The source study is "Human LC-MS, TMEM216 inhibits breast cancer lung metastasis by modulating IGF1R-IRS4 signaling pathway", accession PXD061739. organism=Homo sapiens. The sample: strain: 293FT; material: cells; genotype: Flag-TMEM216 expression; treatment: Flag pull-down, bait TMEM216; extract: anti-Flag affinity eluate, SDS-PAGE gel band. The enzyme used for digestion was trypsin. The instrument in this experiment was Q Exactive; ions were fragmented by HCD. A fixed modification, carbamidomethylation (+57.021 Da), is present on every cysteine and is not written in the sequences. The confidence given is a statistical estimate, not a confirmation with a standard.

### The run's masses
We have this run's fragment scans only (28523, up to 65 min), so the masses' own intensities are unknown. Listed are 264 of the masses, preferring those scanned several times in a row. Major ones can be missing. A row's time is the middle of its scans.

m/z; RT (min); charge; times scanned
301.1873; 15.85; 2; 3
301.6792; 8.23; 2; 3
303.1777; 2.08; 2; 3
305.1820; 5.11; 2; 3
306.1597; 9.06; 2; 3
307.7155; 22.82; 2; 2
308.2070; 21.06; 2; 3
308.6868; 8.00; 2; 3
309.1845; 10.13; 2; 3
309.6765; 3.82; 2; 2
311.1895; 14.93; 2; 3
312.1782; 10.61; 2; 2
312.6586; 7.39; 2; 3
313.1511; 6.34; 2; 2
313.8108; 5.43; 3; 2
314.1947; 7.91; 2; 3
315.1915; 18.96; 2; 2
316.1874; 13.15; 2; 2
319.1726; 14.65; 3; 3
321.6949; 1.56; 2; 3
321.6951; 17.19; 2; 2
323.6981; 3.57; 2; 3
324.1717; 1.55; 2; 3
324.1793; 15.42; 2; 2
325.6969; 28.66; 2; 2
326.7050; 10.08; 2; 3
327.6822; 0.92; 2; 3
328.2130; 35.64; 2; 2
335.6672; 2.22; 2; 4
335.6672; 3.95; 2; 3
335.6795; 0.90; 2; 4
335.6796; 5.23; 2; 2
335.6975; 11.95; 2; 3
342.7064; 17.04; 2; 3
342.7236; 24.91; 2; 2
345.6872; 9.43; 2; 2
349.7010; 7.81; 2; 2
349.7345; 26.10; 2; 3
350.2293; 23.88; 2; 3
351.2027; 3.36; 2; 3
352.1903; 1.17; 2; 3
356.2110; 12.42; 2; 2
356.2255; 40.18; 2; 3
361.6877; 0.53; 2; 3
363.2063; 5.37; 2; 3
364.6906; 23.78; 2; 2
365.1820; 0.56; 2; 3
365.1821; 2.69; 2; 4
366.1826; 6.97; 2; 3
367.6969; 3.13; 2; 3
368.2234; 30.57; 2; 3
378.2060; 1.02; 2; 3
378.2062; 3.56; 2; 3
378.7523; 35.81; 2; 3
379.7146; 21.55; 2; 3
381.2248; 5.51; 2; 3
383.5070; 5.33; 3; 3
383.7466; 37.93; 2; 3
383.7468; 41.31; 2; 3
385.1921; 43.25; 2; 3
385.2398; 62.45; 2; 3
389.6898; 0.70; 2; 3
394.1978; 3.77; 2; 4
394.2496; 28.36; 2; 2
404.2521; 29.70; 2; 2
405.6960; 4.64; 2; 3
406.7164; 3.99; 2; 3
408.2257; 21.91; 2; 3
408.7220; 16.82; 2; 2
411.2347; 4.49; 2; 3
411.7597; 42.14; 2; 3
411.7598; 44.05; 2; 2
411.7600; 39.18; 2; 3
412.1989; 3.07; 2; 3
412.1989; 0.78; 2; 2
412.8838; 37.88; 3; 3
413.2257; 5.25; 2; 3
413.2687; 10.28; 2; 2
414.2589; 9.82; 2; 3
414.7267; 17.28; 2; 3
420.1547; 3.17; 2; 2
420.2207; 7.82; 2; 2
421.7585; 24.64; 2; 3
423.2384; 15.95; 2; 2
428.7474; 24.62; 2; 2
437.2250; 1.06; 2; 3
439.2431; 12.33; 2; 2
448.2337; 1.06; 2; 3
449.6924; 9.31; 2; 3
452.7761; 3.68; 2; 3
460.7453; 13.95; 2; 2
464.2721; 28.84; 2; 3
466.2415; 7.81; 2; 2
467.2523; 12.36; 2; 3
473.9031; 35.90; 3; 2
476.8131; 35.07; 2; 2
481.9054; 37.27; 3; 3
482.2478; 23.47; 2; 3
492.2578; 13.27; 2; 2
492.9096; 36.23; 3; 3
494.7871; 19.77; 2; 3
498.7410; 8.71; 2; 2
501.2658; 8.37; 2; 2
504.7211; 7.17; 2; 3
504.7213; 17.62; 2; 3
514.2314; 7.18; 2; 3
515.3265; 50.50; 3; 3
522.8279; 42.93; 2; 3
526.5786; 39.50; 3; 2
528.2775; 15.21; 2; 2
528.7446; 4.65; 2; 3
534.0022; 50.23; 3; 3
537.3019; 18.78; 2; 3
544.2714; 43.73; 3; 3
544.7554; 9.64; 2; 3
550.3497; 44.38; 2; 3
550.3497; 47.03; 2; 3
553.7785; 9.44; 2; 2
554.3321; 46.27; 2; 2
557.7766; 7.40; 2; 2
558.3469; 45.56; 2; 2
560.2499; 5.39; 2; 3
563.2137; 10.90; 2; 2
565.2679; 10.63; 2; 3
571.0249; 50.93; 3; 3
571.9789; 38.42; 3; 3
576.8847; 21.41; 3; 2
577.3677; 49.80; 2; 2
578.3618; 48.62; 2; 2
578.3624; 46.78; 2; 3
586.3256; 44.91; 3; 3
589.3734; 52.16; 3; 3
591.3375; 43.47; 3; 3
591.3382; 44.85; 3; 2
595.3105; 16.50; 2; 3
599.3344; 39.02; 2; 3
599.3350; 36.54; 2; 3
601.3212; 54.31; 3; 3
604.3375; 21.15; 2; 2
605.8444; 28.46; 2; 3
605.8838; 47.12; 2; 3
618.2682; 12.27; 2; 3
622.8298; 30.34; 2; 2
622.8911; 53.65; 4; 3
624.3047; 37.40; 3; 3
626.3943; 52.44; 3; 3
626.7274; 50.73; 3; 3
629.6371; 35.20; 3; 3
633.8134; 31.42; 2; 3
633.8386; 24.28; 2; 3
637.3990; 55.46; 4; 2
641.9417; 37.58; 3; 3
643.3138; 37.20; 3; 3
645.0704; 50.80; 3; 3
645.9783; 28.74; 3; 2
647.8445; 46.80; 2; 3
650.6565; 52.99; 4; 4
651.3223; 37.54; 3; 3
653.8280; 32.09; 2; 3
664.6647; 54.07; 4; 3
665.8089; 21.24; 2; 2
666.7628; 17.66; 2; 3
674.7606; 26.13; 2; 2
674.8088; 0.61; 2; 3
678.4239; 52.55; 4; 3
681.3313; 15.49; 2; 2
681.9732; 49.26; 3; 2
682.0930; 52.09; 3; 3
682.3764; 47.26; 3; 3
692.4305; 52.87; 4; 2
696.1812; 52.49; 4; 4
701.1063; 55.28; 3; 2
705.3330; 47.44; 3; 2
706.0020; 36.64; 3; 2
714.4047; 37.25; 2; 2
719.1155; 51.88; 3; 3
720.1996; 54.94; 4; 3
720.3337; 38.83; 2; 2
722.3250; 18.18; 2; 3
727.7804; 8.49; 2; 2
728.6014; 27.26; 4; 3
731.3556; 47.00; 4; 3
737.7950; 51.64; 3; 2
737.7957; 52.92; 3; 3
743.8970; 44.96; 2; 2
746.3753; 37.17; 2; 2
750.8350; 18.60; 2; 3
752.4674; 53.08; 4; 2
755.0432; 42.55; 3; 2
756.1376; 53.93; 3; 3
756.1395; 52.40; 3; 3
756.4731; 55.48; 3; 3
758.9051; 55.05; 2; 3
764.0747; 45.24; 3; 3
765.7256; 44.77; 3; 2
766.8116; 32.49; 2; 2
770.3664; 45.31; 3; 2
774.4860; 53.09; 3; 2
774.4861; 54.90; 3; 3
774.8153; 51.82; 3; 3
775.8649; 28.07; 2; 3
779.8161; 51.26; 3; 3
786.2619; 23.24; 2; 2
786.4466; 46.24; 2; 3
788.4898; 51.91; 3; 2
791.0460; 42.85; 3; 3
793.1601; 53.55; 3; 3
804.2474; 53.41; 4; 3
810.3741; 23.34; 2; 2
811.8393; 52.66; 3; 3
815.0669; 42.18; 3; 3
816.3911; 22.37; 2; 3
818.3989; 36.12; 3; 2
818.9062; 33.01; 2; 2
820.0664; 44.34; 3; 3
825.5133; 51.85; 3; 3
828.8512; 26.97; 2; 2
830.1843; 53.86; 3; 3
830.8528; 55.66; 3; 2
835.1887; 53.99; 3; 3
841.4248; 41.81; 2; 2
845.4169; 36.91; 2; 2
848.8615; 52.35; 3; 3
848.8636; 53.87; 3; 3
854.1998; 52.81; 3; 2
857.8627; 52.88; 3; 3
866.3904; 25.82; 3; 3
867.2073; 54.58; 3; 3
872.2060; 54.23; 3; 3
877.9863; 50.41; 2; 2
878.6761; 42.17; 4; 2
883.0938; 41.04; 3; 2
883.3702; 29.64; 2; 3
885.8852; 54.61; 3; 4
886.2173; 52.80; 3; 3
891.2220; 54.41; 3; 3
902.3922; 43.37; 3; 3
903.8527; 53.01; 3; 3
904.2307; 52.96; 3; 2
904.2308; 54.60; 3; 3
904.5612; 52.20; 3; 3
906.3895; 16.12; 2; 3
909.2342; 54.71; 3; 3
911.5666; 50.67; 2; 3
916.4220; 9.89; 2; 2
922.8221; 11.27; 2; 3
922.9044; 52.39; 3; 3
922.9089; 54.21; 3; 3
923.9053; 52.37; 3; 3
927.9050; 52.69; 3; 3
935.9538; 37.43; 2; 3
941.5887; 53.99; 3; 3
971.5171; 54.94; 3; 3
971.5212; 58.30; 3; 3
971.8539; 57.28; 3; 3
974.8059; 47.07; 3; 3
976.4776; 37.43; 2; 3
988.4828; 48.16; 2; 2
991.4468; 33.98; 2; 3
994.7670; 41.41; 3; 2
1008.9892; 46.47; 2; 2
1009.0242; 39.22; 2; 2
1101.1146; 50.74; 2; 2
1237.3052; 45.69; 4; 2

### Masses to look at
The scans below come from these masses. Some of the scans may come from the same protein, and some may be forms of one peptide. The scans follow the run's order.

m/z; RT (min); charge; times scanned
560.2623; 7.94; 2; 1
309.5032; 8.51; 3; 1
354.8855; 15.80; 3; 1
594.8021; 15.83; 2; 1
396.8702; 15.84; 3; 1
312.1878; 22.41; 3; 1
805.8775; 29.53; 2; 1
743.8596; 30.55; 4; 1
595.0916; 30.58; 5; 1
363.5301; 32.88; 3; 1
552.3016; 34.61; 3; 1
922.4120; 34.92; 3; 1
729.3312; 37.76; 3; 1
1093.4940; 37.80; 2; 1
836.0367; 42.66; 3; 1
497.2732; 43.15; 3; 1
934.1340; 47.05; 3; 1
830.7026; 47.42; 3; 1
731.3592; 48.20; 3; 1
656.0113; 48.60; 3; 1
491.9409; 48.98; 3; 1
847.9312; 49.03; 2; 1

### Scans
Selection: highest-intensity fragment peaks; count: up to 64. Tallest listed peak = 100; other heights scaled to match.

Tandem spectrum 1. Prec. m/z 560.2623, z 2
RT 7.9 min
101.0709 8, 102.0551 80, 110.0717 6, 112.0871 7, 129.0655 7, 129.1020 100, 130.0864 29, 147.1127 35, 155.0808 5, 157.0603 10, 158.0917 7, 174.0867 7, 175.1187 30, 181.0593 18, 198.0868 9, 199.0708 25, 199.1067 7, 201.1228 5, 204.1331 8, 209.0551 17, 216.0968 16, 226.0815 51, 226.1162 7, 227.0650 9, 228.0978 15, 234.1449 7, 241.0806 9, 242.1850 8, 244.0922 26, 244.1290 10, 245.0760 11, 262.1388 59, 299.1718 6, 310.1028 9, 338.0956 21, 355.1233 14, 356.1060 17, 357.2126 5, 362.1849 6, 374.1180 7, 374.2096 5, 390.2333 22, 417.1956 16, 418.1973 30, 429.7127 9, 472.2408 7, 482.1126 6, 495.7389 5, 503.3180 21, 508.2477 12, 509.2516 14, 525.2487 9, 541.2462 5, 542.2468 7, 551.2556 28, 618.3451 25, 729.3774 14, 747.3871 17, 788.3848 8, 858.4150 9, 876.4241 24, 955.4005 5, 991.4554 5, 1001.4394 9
Match: ENEEDLKDK
Match confidence: 0.99
Runners-up: -
Ions assigned:
  102.0551 a1
  129.1020 y1-18
  130.0864 y1-17
  147.1127 y1
  216.0968 a2
  226.0815 b2-18
  227.0650 b2-17
  242.1850 int. LK
  244.0922 b2
  244.1290 y2-18
  245.0760 int. ED
  262.1388 y2
  355.1233 b3-18
  356.1060 b3-17
  357.2126 int. DLK
  374.1180 int. EED
  390.2333 y3
  429.7127 y7-18^2
  472.2408 int. DLKD
  495.7389 y8^2
  503.3180 y4
  551.2556 parent-18^2
  618.3451 y5
  729.3774 y6-18
  747.3871 y6
  858.4150 y7-18
  876.4241 y7
  955.4005 b8-18

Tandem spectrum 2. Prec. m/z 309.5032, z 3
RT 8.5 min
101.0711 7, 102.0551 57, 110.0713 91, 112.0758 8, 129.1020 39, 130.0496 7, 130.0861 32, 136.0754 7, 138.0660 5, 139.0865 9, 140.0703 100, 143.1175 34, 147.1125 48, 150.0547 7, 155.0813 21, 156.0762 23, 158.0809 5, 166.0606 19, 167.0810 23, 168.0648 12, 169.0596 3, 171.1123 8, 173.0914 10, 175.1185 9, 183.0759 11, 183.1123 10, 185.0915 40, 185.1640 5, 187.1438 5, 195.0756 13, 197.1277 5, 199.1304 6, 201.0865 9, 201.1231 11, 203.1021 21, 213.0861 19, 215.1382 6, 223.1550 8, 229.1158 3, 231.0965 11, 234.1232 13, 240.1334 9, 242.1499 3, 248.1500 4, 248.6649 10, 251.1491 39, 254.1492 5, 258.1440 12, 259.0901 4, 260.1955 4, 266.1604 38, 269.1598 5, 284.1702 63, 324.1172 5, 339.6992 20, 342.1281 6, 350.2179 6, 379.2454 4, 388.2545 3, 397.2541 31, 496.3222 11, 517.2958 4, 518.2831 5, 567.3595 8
Match: ETEAVIHK
Match confidence: 0.99
Runners-up: -
Ions assigned:
  102.0551 a1
  110.0713 imm H
  129.1020 y1-18
  130.0861 y1-17
  143.1175 int. AV-28
  147.1125 y1
  171.1123 int. AV
  173.0914 int. EA-28
  183.0759 int. EA-18
  199.1304 y3^2
  201.0865 int. EA
  203.1021 a2
  213.0861 b2-18
  223.1550 int. IH-28
  231.0965 b2
  248.6649 y4^2
  251.1491 int. IH
  266.1604 y2-18
  284.1702 y2
  339.6992 y6-18^2
  342.1281 b3-18
  350.2179 int. VIH
  379.2454 y3-18
  397.2541 y3
  496.3222 y4
  567.3595 y5

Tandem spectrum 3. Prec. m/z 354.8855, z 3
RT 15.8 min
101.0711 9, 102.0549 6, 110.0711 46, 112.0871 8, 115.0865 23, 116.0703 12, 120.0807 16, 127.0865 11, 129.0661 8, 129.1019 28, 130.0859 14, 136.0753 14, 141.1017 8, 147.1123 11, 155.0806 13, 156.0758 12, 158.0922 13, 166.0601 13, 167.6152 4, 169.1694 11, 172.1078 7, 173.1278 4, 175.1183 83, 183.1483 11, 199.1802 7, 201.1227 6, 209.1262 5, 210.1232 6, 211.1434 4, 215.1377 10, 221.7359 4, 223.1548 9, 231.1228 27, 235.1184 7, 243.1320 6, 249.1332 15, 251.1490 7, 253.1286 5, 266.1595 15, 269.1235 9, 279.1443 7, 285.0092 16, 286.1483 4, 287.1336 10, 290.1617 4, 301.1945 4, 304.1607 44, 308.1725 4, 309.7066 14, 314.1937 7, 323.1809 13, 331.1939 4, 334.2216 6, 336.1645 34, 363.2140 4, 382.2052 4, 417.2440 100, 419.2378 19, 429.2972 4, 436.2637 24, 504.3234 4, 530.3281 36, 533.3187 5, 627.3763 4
Match: KHIGPLLER
Match confidence: 0.99
Runners-up: -
Ions assigned:
  102.0549 imm E
  110.0711 imm H
  112.0871 imm R-17
  127.0865 int. GP-28
  155.0806 int. GP
  158.0922 y1-17
  175.1183 y1
  183.1483 int. PL-28
  209.1262 y3^2
  210.1232 b4-17^2
  211.1434 int. PL
  215.1377 int. LE-28
  223.1548 int. HI-28
  243.1320 int. LE
  249.1332 b2-17
  251.1490 int. HI
  266.1595 b2
  286.1483 y2-18
  287.1336 y2-17
  304.1607 y2
  308.1725 int. HIG
  314.1937 y5^2
  417.2440 y3
  419.2378 b4-17
  436.2637 b4
  530.3281 y4
  533.3187 b5
  627.3763 y5

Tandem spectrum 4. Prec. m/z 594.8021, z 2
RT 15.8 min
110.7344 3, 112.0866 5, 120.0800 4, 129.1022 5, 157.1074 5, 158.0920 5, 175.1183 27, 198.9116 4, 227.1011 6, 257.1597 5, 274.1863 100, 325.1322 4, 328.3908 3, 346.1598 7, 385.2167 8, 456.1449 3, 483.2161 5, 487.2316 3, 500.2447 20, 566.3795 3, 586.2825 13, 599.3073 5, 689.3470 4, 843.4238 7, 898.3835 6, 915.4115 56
Match: RLDDVSNDVR
Match confidence: 0.99
Runners-up: -
Ions assigned:
  112.0866 imm R-17
  157.1074 y1-18
  158.0920 y1-17
  175.1183 y1
  257.1597 y2-17
  274.1863 y2
  385.2167 b3
  483.2161 b4-17
  500.2447 b4
  586.2825 parent-17^2
  599.3073 b5
  689.3470 y6
  898.3835 b8-17
  915.4115 b8

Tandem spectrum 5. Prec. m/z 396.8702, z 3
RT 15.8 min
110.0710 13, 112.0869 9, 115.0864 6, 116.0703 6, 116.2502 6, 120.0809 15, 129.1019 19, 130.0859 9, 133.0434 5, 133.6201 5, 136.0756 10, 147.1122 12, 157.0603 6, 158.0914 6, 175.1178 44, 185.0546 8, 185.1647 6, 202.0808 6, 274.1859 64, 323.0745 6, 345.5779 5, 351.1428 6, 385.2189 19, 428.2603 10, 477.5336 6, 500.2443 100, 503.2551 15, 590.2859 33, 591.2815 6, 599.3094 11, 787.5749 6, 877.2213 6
The same neutral mass as scan 4, at another charge and at about the same time. Shared peaks include that scan's b3, b4, b5, y1 and y2.
Match: RLDDVSNDVR
Match confidence: 0.99
Runners-up: -
Ions assigned:
  112.0869 imm R-17
  158.0914 y1-17
  175.1178 y1
  202.0808 int. SN
  274.1859 y2
  385.2189 b3
  500.2443 b4
  503.2551 y4
  590.2859 y5
  599.3094 b5

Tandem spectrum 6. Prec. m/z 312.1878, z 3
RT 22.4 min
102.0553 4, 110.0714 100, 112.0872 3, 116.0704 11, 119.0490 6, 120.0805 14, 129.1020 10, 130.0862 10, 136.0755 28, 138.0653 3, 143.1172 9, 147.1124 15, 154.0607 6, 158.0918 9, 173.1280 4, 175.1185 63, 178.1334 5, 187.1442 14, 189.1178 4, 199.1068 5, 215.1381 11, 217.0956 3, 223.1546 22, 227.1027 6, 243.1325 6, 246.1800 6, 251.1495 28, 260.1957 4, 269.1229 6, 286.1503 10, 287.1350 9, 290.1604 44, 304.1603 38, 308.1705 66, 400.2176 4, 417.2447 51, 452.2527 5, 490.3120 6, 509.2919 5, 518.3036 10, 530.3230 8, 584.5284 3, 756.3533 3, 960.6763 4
Against scan 3, this peptide measures about 128.09 Da lighter. Recurring here: that scan's y1, y2, y3 and y4. Moved by the same mass: that scan's b4 to 308.1705 (b3 here).
Match: HIGPLLER
Match confidence: 0.99
Runners-up: -
Ions assigned:
  102.0553 imm E
  110.0714 imm H
  112.0872 imm R-17
  158.0918 y1-17
  175.1185 y1
  215.1381 int. LE-28
  223.1546 a2
  243.1325 int. LE
  251.1495 b2
  286.1503 y2-18
  287.1350 y2-17
  290.1604 b3-18
  304.1603 y2
  308.1705 b3
  400.2176 y3-17
  417.2447 y3
  490.3120 a5
  518.3036 b5
  530.3230 y4

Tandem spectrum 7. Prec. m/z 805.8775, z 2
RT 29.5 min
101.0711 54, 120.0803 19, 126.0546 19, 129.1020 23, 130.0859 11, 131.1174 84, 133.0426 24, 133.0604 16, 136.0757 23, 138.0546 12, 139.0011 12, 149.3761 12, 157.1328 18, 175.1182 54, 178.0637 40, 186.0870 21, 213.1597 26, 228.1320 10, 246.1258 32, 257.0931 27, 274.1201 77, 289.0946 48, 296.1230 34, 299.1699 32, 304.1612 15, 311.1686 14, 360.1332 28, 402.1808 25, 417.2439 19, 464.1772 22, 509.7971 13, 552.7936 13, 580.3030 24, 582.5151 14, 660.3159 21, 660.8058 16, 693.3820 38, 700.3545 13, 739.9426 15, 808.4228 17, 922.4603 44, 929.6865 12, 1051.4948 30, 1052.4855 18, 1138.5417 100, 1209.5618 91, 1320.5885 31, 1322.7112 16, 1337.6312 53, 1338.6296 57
Match: ICQASENDLYLER
Match confidence: 0.99
Runners-up: -
Ions assigned:
  101.0711 imm Q
  133.0426 imm C(cam)
  136.0757 imm Y
  175.1182 y1
  246.1258 a2
  274.1201 b2
  289.0946 int. CQ
  304.1612 y2
  360.1332 int. CQA
  402.1808 b3
  417.2439 y3
  580.3030 y4
  660.3159 y11-18^2
  660.8058 y11-17^2
  693.3820 y5
  808.4228 y6
  922.4603 y7
  1051.4948 y8
  1138.5417 y9
  1209.5618 y10
  1320.5885 y11-17
  1337.6312 y11
  1338.6296 y11 M+1

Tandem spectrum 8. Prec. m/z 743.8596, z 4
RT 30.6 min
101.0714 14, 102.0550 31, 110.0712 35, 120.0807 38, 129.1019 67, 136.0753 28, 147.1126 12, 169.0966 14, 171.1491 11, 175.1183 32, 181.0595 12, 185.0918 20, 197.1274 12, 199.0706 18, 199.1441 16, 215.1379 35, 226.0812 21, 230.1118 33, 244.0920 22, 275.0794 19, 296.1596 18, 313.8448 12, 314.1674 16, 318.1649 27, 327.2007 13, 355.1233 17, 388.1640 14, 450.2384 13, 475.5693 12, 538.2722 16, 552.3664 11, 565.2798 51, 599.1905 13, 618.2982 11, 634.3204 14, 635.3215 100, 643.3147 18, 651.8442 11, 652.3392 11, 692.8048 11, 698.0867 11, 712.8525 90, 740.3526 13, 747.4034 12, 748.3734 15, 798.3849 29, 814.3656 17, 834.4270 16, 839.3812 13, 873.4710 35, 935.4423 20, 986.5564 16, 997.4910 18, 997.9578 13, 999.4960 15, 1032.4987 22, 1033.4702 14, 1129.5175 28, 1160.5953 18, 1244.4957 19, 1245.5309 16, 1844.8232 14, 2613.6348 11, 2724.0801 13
Match: ENEEDLKDKLDFAPPTPPHYPPHER selected as M+1
Match confidence: 0.90
Runners-up: -
Ions assigned:
  102.0550 a1
  110.0712 imm H
  120.0807 imm F
  136.0753 imm Y
  169.0966 int. AP
  175.1183 y1
  226.0812 b2-18
  244.0920 b2
  296.1596 int. PPT
  318.1649 y5^2
  355.1233 b3-18
  475.5693 y12^3
  538.2722 y4
  565.2798 y9^2
  599.1905 b5-18
  618.2982 y5-17
  635.3215 y5
  712.8525 y12^2
  748.3734 y13^2
  798.3849 y6
  814.3656 b14-17^2
  935.4423 y7
  1032.4987 y8

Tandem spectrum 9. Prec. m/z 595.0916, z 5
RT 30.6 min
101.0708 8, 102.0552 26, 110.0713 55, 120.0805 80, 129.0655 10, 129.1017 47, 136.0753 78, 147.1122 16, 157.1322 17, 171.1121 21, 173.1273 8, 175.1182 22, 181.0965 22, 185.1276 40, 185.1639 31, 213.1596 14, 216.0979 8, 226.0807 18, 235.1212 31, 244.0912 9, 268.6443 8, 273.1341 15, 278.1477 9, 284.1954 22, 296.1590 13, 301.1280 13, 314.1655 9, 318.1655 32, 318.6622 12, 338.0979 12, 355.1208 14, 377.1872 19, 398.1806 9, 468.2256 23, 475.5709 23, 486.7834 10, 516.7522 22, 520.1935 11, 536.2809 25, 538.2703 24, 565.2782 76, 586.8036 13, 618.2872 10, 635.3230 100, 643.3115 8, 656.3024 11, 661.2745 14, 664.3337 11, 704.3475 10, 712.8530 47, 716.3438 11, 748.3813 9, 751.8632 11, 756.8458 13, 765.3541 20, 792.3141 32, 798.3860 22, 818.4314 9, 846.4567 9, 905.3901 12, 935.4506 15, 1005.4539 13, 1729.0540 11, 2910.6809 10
Match: ENEEDLKDKLDFAPPTPPHYPPHER
Match confidence: 0.90
Runners-up: -
Ions assigned:
  102.0552 a1
  110.0713 imm H
  120.0805 imm F
  136.0753 imm Y
  175.1182 y1
  216.0979 a2
  226.0807 b2-18
  244.0912 b2
  273.1341 int. HY-28
  278.1477 int. PPT-18
  296.1590 int. PPT
  301.1280 int. HY
  318.1655 y5^2
  355.1208 b3-18
  377.1872 y9^3
  398.1806 int. PHY
  468.2256 y7^2
  475.5709 y12^3
  516.7522 y8^2
  538.2703 y4
  565.2782 y9^2
  635.3230 y5
  656.3024 b11-18^2
  664.3337 y11^2
  704.3475 y12-17^2
  712.8530 y12^2
  765.3541 b13-18^2
  798.3860 y6
  935.4506 y7

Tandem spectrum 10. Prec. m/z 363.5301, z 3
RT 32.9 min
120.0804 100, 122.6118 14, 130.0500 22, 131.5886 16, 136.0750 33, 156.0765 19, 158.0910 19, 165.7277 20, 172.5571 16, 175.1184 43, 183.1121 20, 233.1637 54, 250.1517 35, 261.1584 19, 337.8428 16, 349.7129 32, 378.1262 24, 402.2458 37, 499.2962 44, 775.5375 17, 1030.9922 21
Match: LFDDVPQVR
Match confidence: 0.98
Runners-up: -
Ions assigned:
  120.0804 imm F
  158.0910 y1-17
  175.1184 y1
  233.1637 a2
  250.1517 y4^2
  261.1584 b2
  378.1262 int. FDD
  402.2458 y3
  499.2962 y4

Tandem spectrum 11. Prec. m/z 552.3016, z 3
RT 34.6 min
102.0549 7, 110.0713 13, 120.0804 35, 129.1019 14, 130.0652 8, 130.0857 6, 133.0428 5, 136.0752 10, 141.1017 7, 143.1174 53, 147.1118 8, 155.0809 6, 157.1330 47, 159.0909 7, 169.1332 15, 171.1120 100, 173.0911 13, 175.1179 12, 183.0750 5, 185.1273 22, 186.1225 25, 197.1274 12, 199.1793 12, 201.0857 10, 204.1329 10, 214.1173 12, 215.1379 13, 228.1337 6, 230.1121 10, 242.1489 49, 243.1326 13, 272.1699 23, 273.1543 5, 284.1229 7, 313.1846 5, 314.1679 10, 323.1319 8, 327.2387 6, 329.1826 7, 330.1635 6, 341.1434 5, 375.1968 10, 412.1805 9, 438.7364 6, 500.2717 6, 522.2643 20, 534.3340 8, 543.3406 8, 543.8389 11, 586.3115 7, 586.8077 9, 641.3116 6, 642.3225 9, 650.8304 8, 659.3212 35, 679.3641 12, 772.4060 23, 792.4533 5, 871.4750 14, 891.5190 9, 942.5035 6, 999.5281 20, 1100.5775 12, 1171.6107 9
Match: VAAIEATGAVIHFGNGK
Match confidence: 0.99
Runners-up: -
Ions assigned:
  102.0549 imm E
  110.0713 imm H
  120.0804 imm F
  129.1019 y1-18
  130.0857 y1-17
  143.1174 a2
  147.1118 y1
  155.0809 int. AT-18
  157.1330 int. AI-28
  171.1120 b2
  173.0911 int. AT
  183.0750 int. EA-18
  185.1273 int. AI
  186.1225 y2-18
  201.0857 int. EA
  204.1329 y2
  215.1379 int. IE-28
  228.1337 int. GAV
  230.1121 int. ATG
  242.1489 b3
  243.1326 int. IE
  314.1679 int. AIE
  329.1826 int. TGAV
  330.1635 y6^2
  375.1968 y4
  500.2717 y10^2
  522.2643 y5
  586.3115 y12^2
  586.8077 y12^2 M+1
  642.3225 y13-17^2
  650.8304 y13^2
  659.3212 y6
  772.4060 y7
  871.4750 y8
  942.5035 y9
  999.5281 y10
  1100.5775 y11
  1171.6107 y12

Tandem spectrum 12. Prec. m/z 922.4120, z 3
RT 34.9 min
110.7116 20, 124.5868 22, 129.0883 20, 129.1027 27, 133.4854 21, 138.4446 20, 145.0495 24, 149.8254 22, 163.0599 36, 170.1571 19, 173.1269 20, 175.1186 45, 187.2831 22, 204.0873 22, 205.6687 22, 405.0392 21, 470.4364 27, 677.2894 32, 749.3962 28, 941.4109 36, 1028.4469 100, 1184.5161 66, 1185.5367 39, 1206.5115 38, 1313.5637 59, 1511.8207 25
Match: DKAQETM[Oxidation]DSLAM[Oxidation]VEGVSSCQDLYR
Match confidence: 0.90
Runners-up: -
Ions assigned:
  175.1186 y1
  677.2894 b12^2
  941.4109 y7
  1028.4469 y8
  1184.5161 y10
  1206.5115 b11
  1313.5637 y11

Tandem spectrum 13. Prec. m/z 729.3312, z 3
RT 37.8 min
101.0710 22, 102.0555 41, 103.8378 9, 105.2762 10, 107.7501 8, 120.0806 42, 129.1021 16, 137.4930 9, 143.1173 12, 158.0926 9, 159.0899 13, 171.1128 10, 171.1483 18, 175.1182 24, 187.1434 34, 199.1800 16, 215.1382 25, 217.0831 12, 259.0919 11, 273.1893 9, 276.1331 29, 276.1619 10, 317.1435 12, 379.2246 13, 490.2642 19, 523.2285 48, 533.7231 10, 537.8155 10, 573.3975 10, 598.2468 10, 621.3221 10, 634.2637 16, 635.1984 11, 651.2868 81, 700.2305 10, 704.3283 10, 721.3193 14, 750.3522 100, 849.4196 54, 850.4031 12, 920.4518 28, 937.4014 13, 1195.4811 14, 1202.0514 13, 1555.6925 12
Match: TLFQACTDEEAAVVQSCTR
Match confidence: 0.99
Runners-up: -
Ions assigned:
  101.0710 imm Q
  102.0555 imm E
  120.0806 imm F
  143.1173 int. AV-28
  158.0926 y1-17
  171.1128 int. AV
  175.1182 y1
  187.1434 a2
  215.1382 b2
  259.0919 int. EE
  276.1331 int. FQ
  276.1619 y2
  317.1435 y5-18^2
  490.2642 b4
  523.2285 y4
  634.2637 y5-17
  651.2868 y5
  750.3522 y6
  849.4196 y7
  920.4518 y8
  937.4014 b8
  1195.4811 b10

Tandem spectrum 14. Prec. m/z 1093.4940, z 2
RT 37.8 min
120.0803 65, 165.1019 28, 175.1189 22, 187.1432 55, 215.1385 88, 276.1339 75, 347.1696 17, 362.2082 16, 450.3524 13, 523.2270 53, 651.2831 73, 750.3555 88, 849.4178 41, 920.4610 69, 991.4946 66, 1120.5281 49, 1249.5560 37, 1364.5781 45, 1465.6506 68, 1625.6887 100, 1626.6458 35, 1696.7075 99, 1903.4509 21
Same neutral mass as scan 13, at another charge and at about the same time. Recurring here: scan 13's b2, y1, y4, y5, y6, y7 and y8.
Match: TLFQACTDEEAAVVQSCTR
Match confidence: 0.99
Runners-up: -
Ions assigned:
  120.0803 imm F
  175.1189 y1
  187.1432 a2
  215.1385 b2
  276.1339 int. FQ
  347.1696 int. FQA
  362.2082 b3
  523.2270 y4
  651.2831 y5
  750.3555 y6
  849.4178 y7
  920.4610 y8
  991.4946 y9
  1120.5281 y10
  1465.6506 y13
  1625.6887 y14
  1696.7075 y15

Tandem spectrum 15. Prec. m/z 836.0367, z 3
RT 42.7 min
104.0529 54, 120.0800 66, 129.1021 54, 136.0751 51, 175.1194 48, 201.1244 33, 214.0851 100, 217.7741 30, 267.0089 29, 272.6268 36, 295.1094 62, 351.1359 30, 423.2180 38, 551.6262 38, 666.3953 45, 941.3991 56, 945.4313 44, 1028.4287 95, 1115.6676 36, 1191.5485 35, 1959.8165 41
Match: AQETMDSLAM[Oxidation]VEGVSSCQDLYR
Match confidence: 0.35
Runners-up: AQETM[Oxidation]DSLAMVEGVSSCQDLYR 0.25; anything else 0.40
Ions assigned (first sequence):
  104.0529 imm M
  136.0751 imm Y
  175.1194 y1
  941.3991 y7
  1028.4287 y8

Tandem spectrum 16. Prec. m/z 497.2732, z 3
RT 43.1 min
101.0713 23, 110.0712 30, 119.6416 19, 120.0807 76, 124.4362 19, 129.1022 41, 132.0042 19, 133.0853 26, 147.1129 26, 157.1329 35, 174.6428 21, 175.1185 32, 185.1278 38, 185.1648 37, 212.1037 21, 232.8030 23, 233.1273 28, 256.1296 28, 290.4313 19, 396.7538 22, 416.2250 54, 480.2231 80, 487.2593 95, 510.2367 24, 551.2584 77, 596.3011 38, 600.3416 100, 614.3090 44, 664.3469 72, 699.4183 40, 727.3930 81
Match: TPSASGLLVLASAM[Oxidation]R
Match confidence: 0.90
Runners-up: -
Ions assigned:
  175.1185 y1
  256.1296 int. PSA
  416.2250 y4-64
  480.2231 y4
  487.2593 y5-64
  551.2584 y5
  596.3011 b7-18
  600.3416 y6-64
  614.3090 b7
  664.3469 y6
  727.3930 b8

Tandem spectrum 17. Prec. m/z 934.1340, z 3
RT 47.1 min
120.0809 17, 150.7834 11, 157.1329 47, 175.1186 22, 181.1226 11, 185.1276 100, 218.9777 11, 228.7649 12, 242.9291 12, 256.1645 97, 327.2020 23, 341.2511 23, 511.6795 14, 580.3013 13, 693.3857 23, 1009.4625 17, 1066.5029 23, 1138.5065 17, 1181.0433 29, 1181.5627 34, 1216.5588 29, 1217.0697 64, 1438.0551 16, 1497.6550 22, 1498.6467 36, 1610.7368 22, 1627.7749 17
Relative to scan 7, this peptide measures about 1189.64 Da heavier. Recurring here: that scan's y1, y4 and y5.
Match: LAAIATELAQAHICQASENDLYLER
Match confidence: 0.90
Runners-up: -
Ions assigned:
  157.1329 a2
  175.1186 y1
  185.1276 b2
  256.1645 b3
  327.2020 int. AAIA
  580.3013 y4
  693.3857 y5
  1009.4625 y17^2
  1138.5065 y9
  1181.0433 y20^2
  1216.5588 y21^2
  1217.0697 y21^2 M+1
  1497.6550 y12
  1498.6467 y12 M+1
  1610.7368 y13

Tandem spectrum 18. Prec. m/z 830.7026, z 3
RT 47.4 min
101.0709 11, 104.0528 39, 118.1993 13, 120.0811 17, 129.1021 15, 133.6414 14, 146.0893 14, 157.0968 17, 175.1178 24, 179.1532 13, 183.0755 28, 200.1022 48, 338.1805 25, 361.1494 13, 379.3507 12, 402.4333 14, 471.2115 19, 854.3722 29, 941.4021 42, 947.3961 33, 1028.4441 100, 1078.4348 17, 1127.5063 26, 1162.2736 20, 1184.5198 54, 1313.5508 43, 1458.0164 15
Against scan 12, this peptide measures about 275.13 Da lighter. The peaks in common include that scan's y1, y7, y8, y10 and y11.
Match: AQETMDSLAMVEGVSSCQDLYR
Match confidence: 0.90
Runners-up: -
Ions assigned:
  101.0709 imm Q
  104.0528 imm M
  129.1021 int. GV-28
  157.0968 int. GV
  175.1178 y1
  183.0755 b2-17
  200.1022 b2
  338.1805 y2
  471.2115 y7^2
  854.3722 y6
  941.4021 y7
  947.3961 b9
  1028.4441 y8
  1078.4348 b10
  1127.5063 y9
  1184.5198 y10
  1313.5508 y11

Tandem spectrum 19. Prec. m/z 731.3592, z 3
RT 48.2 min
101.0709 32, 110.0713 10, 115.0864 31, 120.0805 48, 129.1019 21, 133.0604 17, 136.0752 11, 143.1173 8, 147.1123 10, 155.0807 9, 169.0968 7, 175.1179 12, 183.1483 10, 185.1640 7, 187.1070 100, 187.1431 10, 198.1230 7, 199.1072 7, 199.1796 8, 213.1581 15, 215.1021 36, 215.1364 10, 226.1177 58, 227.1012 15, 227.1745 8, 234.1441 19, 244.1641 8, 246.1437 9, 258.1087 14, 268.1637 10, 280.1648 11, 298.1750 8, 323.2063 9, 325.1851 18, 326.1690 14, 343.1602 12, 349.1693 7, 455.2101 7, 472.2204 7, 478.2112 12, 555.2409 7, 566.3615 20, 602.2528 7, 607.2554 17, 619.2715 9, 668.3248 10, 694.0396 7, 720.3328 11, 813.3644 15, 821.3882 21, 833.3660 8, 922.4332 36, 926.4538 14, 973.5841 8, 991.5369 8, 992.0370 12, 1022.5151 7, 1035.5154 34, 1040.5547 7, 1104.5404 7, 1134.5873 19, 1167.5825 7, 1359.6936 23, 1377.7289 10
Match: DVQETLM[Oxidation]PQVLTTLEEDSK
Match confidence: 0.99
Runners-up: -
Ions assigned:
  101.0709 imm Q
  129.1019 y1-18
  147.1123 y1
  187.1070 a2
  215.1021 b2
  234.1441 y2
  325.1851 int. PQV
  343.1602 b3
  349.1693 y3
  472.2204 int. M[Oxidation]PQV
  478.2112 y4
  555.2409 b5-18
  607.2554 y5
  668.3248 b6-18
  720.3328 y6
  821.3882 y7
  833.3660 b7
  922.4332 y8
  1035.5154 y9
  1134.5873 y10
  1359.6936 y12

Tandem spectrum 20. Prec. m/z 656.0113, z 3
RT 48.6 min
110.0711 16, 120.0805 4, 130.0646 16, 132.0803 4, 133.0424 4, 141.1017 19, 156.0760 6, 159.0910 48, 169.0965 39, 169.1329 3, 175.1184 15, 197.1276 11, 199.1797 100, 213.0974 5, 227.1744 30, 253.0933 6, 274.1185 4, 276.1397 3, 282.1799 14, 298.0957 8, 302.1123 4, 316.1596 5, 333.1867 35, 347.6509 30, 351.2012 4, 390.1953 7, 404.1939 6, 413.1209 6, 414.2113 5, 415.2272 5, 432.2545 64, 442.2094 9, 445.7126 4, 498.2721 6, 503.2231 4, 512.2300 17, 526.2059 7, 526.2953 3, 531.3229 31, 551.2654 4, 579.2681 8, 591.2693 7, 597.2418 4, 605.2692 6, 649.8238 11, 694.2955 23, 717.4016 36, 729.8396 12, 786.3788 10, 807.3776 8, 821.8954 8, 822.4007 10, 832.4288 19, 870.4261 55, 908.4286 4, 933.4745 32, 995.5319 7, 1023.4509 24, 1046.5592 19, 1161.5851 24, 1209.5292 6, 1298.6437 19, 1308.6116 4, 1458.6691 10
Match: ILPALCHDITDWVVGTR
Match confidence: 0.99
Runners-up: -
Ions assigned:
  110.0711 imm H
  133.0424 imm C(cam)
  141.1017 int. PA-28
  159.0910 imm W
  169.0965 int. PA
  175.1184 y1
  199.1797 a2
  227.1744 b2
  253.0933 int. HD
  274.1185 int. LC
  282.1799 int. LPA
  298.0957 int. CH
  302.1123 int. DW
  316.1596 y3-17
  333.1867 y3
  413.1209 int. CHD
  415.2272 y4-17
  432.2545 y4
  442.2094 int. PALC
  526.2059 int. LCHD
  531.3229 y5
  579.2681 int. PALCH
  649.8238 y11^2
  694.2955 int. PALCHD
  717.4016 y6
  729.8396 y12^2
  786.3788 y13^2
  821.8954 y14^2
  822.4007 y14^2 M+1
  832.4288 y7
  870.4261 y15^2
  933.4745 y8
  1046.5592 y9
  1161.5851 y10
  1298.6437 y11
  1458.6691 y12

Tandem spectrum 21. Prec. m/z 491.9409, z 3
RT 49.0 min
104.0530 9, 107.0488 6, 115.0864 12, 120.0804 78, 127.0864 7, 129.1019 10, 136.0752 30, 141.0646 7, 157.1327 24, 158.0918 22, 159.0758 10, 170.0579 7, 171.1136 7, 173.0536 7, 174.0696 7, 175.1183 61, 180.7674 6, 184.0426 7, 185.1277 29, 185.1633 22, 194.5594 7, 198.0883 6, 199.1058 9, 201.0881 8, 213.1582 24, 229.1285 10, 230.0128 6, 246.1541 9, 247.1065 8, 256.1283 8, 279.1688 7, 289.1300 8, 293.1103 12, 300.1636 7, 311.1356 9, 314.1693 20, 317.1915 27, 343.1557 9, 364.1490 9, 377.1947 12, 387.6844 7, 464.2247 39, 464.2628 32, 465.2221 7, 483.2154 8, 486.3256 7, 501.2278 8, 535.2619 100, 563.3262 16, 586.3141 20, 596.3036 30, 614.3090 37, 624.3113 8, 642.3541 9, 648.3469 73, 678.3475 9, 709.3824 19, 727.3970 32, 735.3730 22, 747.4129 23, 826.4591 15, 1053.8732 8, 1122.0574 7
Compared with scan 16, the neutral mass is about 16.00 Da lighter. Recurring here: that scan's b7, b8 and y1. Moved by the same mass: that scan's y4 to 464.2247, y5 to 535.2619, y6 to 648.3469.
Match: TPSASGLLVLASAMR
Match confidence: 0.99
Runners-up: -
Ions assigned:
  104.0530 imm M
  141.0646 int. SA-18
  158.0918 y1-17
  159.0758 int. SA
  171.1136 a2
  175.1183 y1
  185.1633 int. LV-28
  199.1058 b2
  213.1582 int. LV
  256.1283 int. PSA
  289.1300 y2-17
  377.1947 y3
  464.2247 y4
  483.2154 b6-18
  501.2278 b6
  535.2619 y5
  586.3141 a7
  596.3036 b7-18
  614.3090 b7
  648.3469 y6
  709.3824 b8-18
  727.3970 b8
  747.4129 y7
  826.4591 b9
Probably mixed in: LAEYFIGDVFAAR/3 at m/z 491.26, with b2 185.1277, y2 246.1541, b3 314.1693, y3 317.1915, y5 563.3262, y6 678.3475, y7 735.3730

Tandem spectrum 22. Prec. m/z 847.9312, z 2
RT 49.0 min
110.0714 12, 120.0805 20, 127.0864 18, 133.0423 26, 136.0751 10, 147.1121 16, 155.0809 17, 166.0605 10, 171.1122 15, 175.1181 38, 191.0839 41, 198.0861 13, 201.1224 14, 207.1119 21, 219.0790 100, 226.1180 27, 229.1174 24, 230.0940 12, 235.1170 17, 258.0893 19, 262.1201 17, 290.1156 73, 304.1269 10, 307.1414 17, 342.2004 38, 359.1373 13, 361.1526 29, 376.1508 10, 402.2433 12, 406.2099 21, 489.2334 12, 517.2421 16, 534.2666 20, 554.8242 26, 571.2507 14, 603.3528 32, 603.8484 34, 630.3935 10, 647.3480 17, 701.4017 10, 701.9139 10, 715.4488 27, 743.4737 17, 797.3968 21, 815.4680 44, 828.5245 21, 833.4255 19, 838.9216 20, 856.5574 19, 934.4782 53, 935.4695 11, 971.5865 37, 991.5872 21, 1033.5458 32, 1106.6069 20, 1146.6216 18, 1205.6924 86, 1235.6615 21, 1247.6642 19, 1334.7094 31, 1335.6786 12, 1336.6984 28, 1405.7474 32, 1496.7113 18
Match: M[Oxidation]AAASTLVTWLQCVK
Match confidence: 0.99
Runners-up: -
Ions assigned:
  133.0423 imm C(cam)
  147.1121 y1
  155.0809 b2-64
  191.0839 a2
  219.0790 b2
  226.1180 b3-64
  262.1201 a3
  290.1156 b3
  361.1526 b4
  406.2099 y3
  517.2421 y4-17
  534.2666 y4
  647.3480 y5
  833.4255 y6
  838.9216 parent-18^2
  934.4782 y7
  1033.5458 y8
  1146.6216 y9
  1334.7094 y11
  1405.7474 y12

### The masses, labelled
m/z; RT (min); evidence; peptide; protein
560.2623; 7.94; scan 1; ENEEDLKDK; DNAAF5
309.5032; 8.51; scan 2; ETEAVIHK; DNAAF5
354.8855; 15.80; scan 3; KHIGPLLER; DNAAF5
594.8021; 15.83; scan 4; RLDDVSNDVR; DNAAF5
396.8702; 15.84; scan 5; RLDDVSNDVR; DNAAF5
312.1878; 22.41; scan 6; HIGPLLER; DNAAF5
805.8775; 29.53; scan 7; ICQASENDLYLER; DNAAF5
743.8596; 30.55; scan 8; ENEEDLKDKLDFAPPTPPHYPPHER selected as M+1; DNAAF5
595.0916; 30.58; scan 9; ENEEDLKDKLDFAPPTPPHYPPHER; DNAAF5
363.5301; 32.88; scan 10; LFDDVPQVR; DNAAF5
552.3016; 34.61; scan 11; VAAIEATGAVIHFGNGK; DNAAF5
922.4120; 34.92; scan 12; DKAQETM[Oxidation]DSLAM[Oxidation]VEGVSSCQDLYR; DNAAF5
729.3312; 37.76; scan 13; TLFQACTDEEAAVVQSCTR; DNAAF5
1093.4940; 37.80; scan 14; TLFQACTDEEAAVVQSCTR; DNAAF5
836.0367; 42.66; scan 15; AQETMDSLAM[Oxidation]VEGVSSCQDLYR (only a guess); DNAAF5, if the peptide is right
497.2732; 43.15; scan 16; TPSASGLLVLASAM[Oxidation]R; DNAAF5
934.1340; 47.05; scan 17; LAAIATELAQAHICQASENDLYLER; DNAAF5
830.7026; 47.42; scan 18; AQETMDSLAMVEGVSSCQDLYR; DNAAF5
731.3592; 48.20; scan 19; DVQETLM[Oxidation]PQVLTTLEEDSK; DNAAF5
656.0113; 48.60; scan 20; ILPALCHDITDWVVGTR; DNAAF5
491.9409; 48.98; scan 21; TPSASGLLVLASAMR; DNAAF5
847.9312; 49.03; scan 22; M[Oxidation]AAASTLVTWLQCVK; DNAAF5

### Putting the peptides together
- Scans 1, 2, 3, 4, 5, 6, 7, 8, 9, 10, 11, 12, 13, 14, 16, 17, 18, 19, 20, 21 and 22: 17 peptides of Dynein axonemal assembly factor 5 (DNAAF5, Q86Y56). These scans cover residues 225-241, 254-262, 319-343, 360-376, 404-422, 447-461, 472-496, 537-569, 697-715, 751-775 and 827-834 of its 855 residues. Scan 15 may belong here too.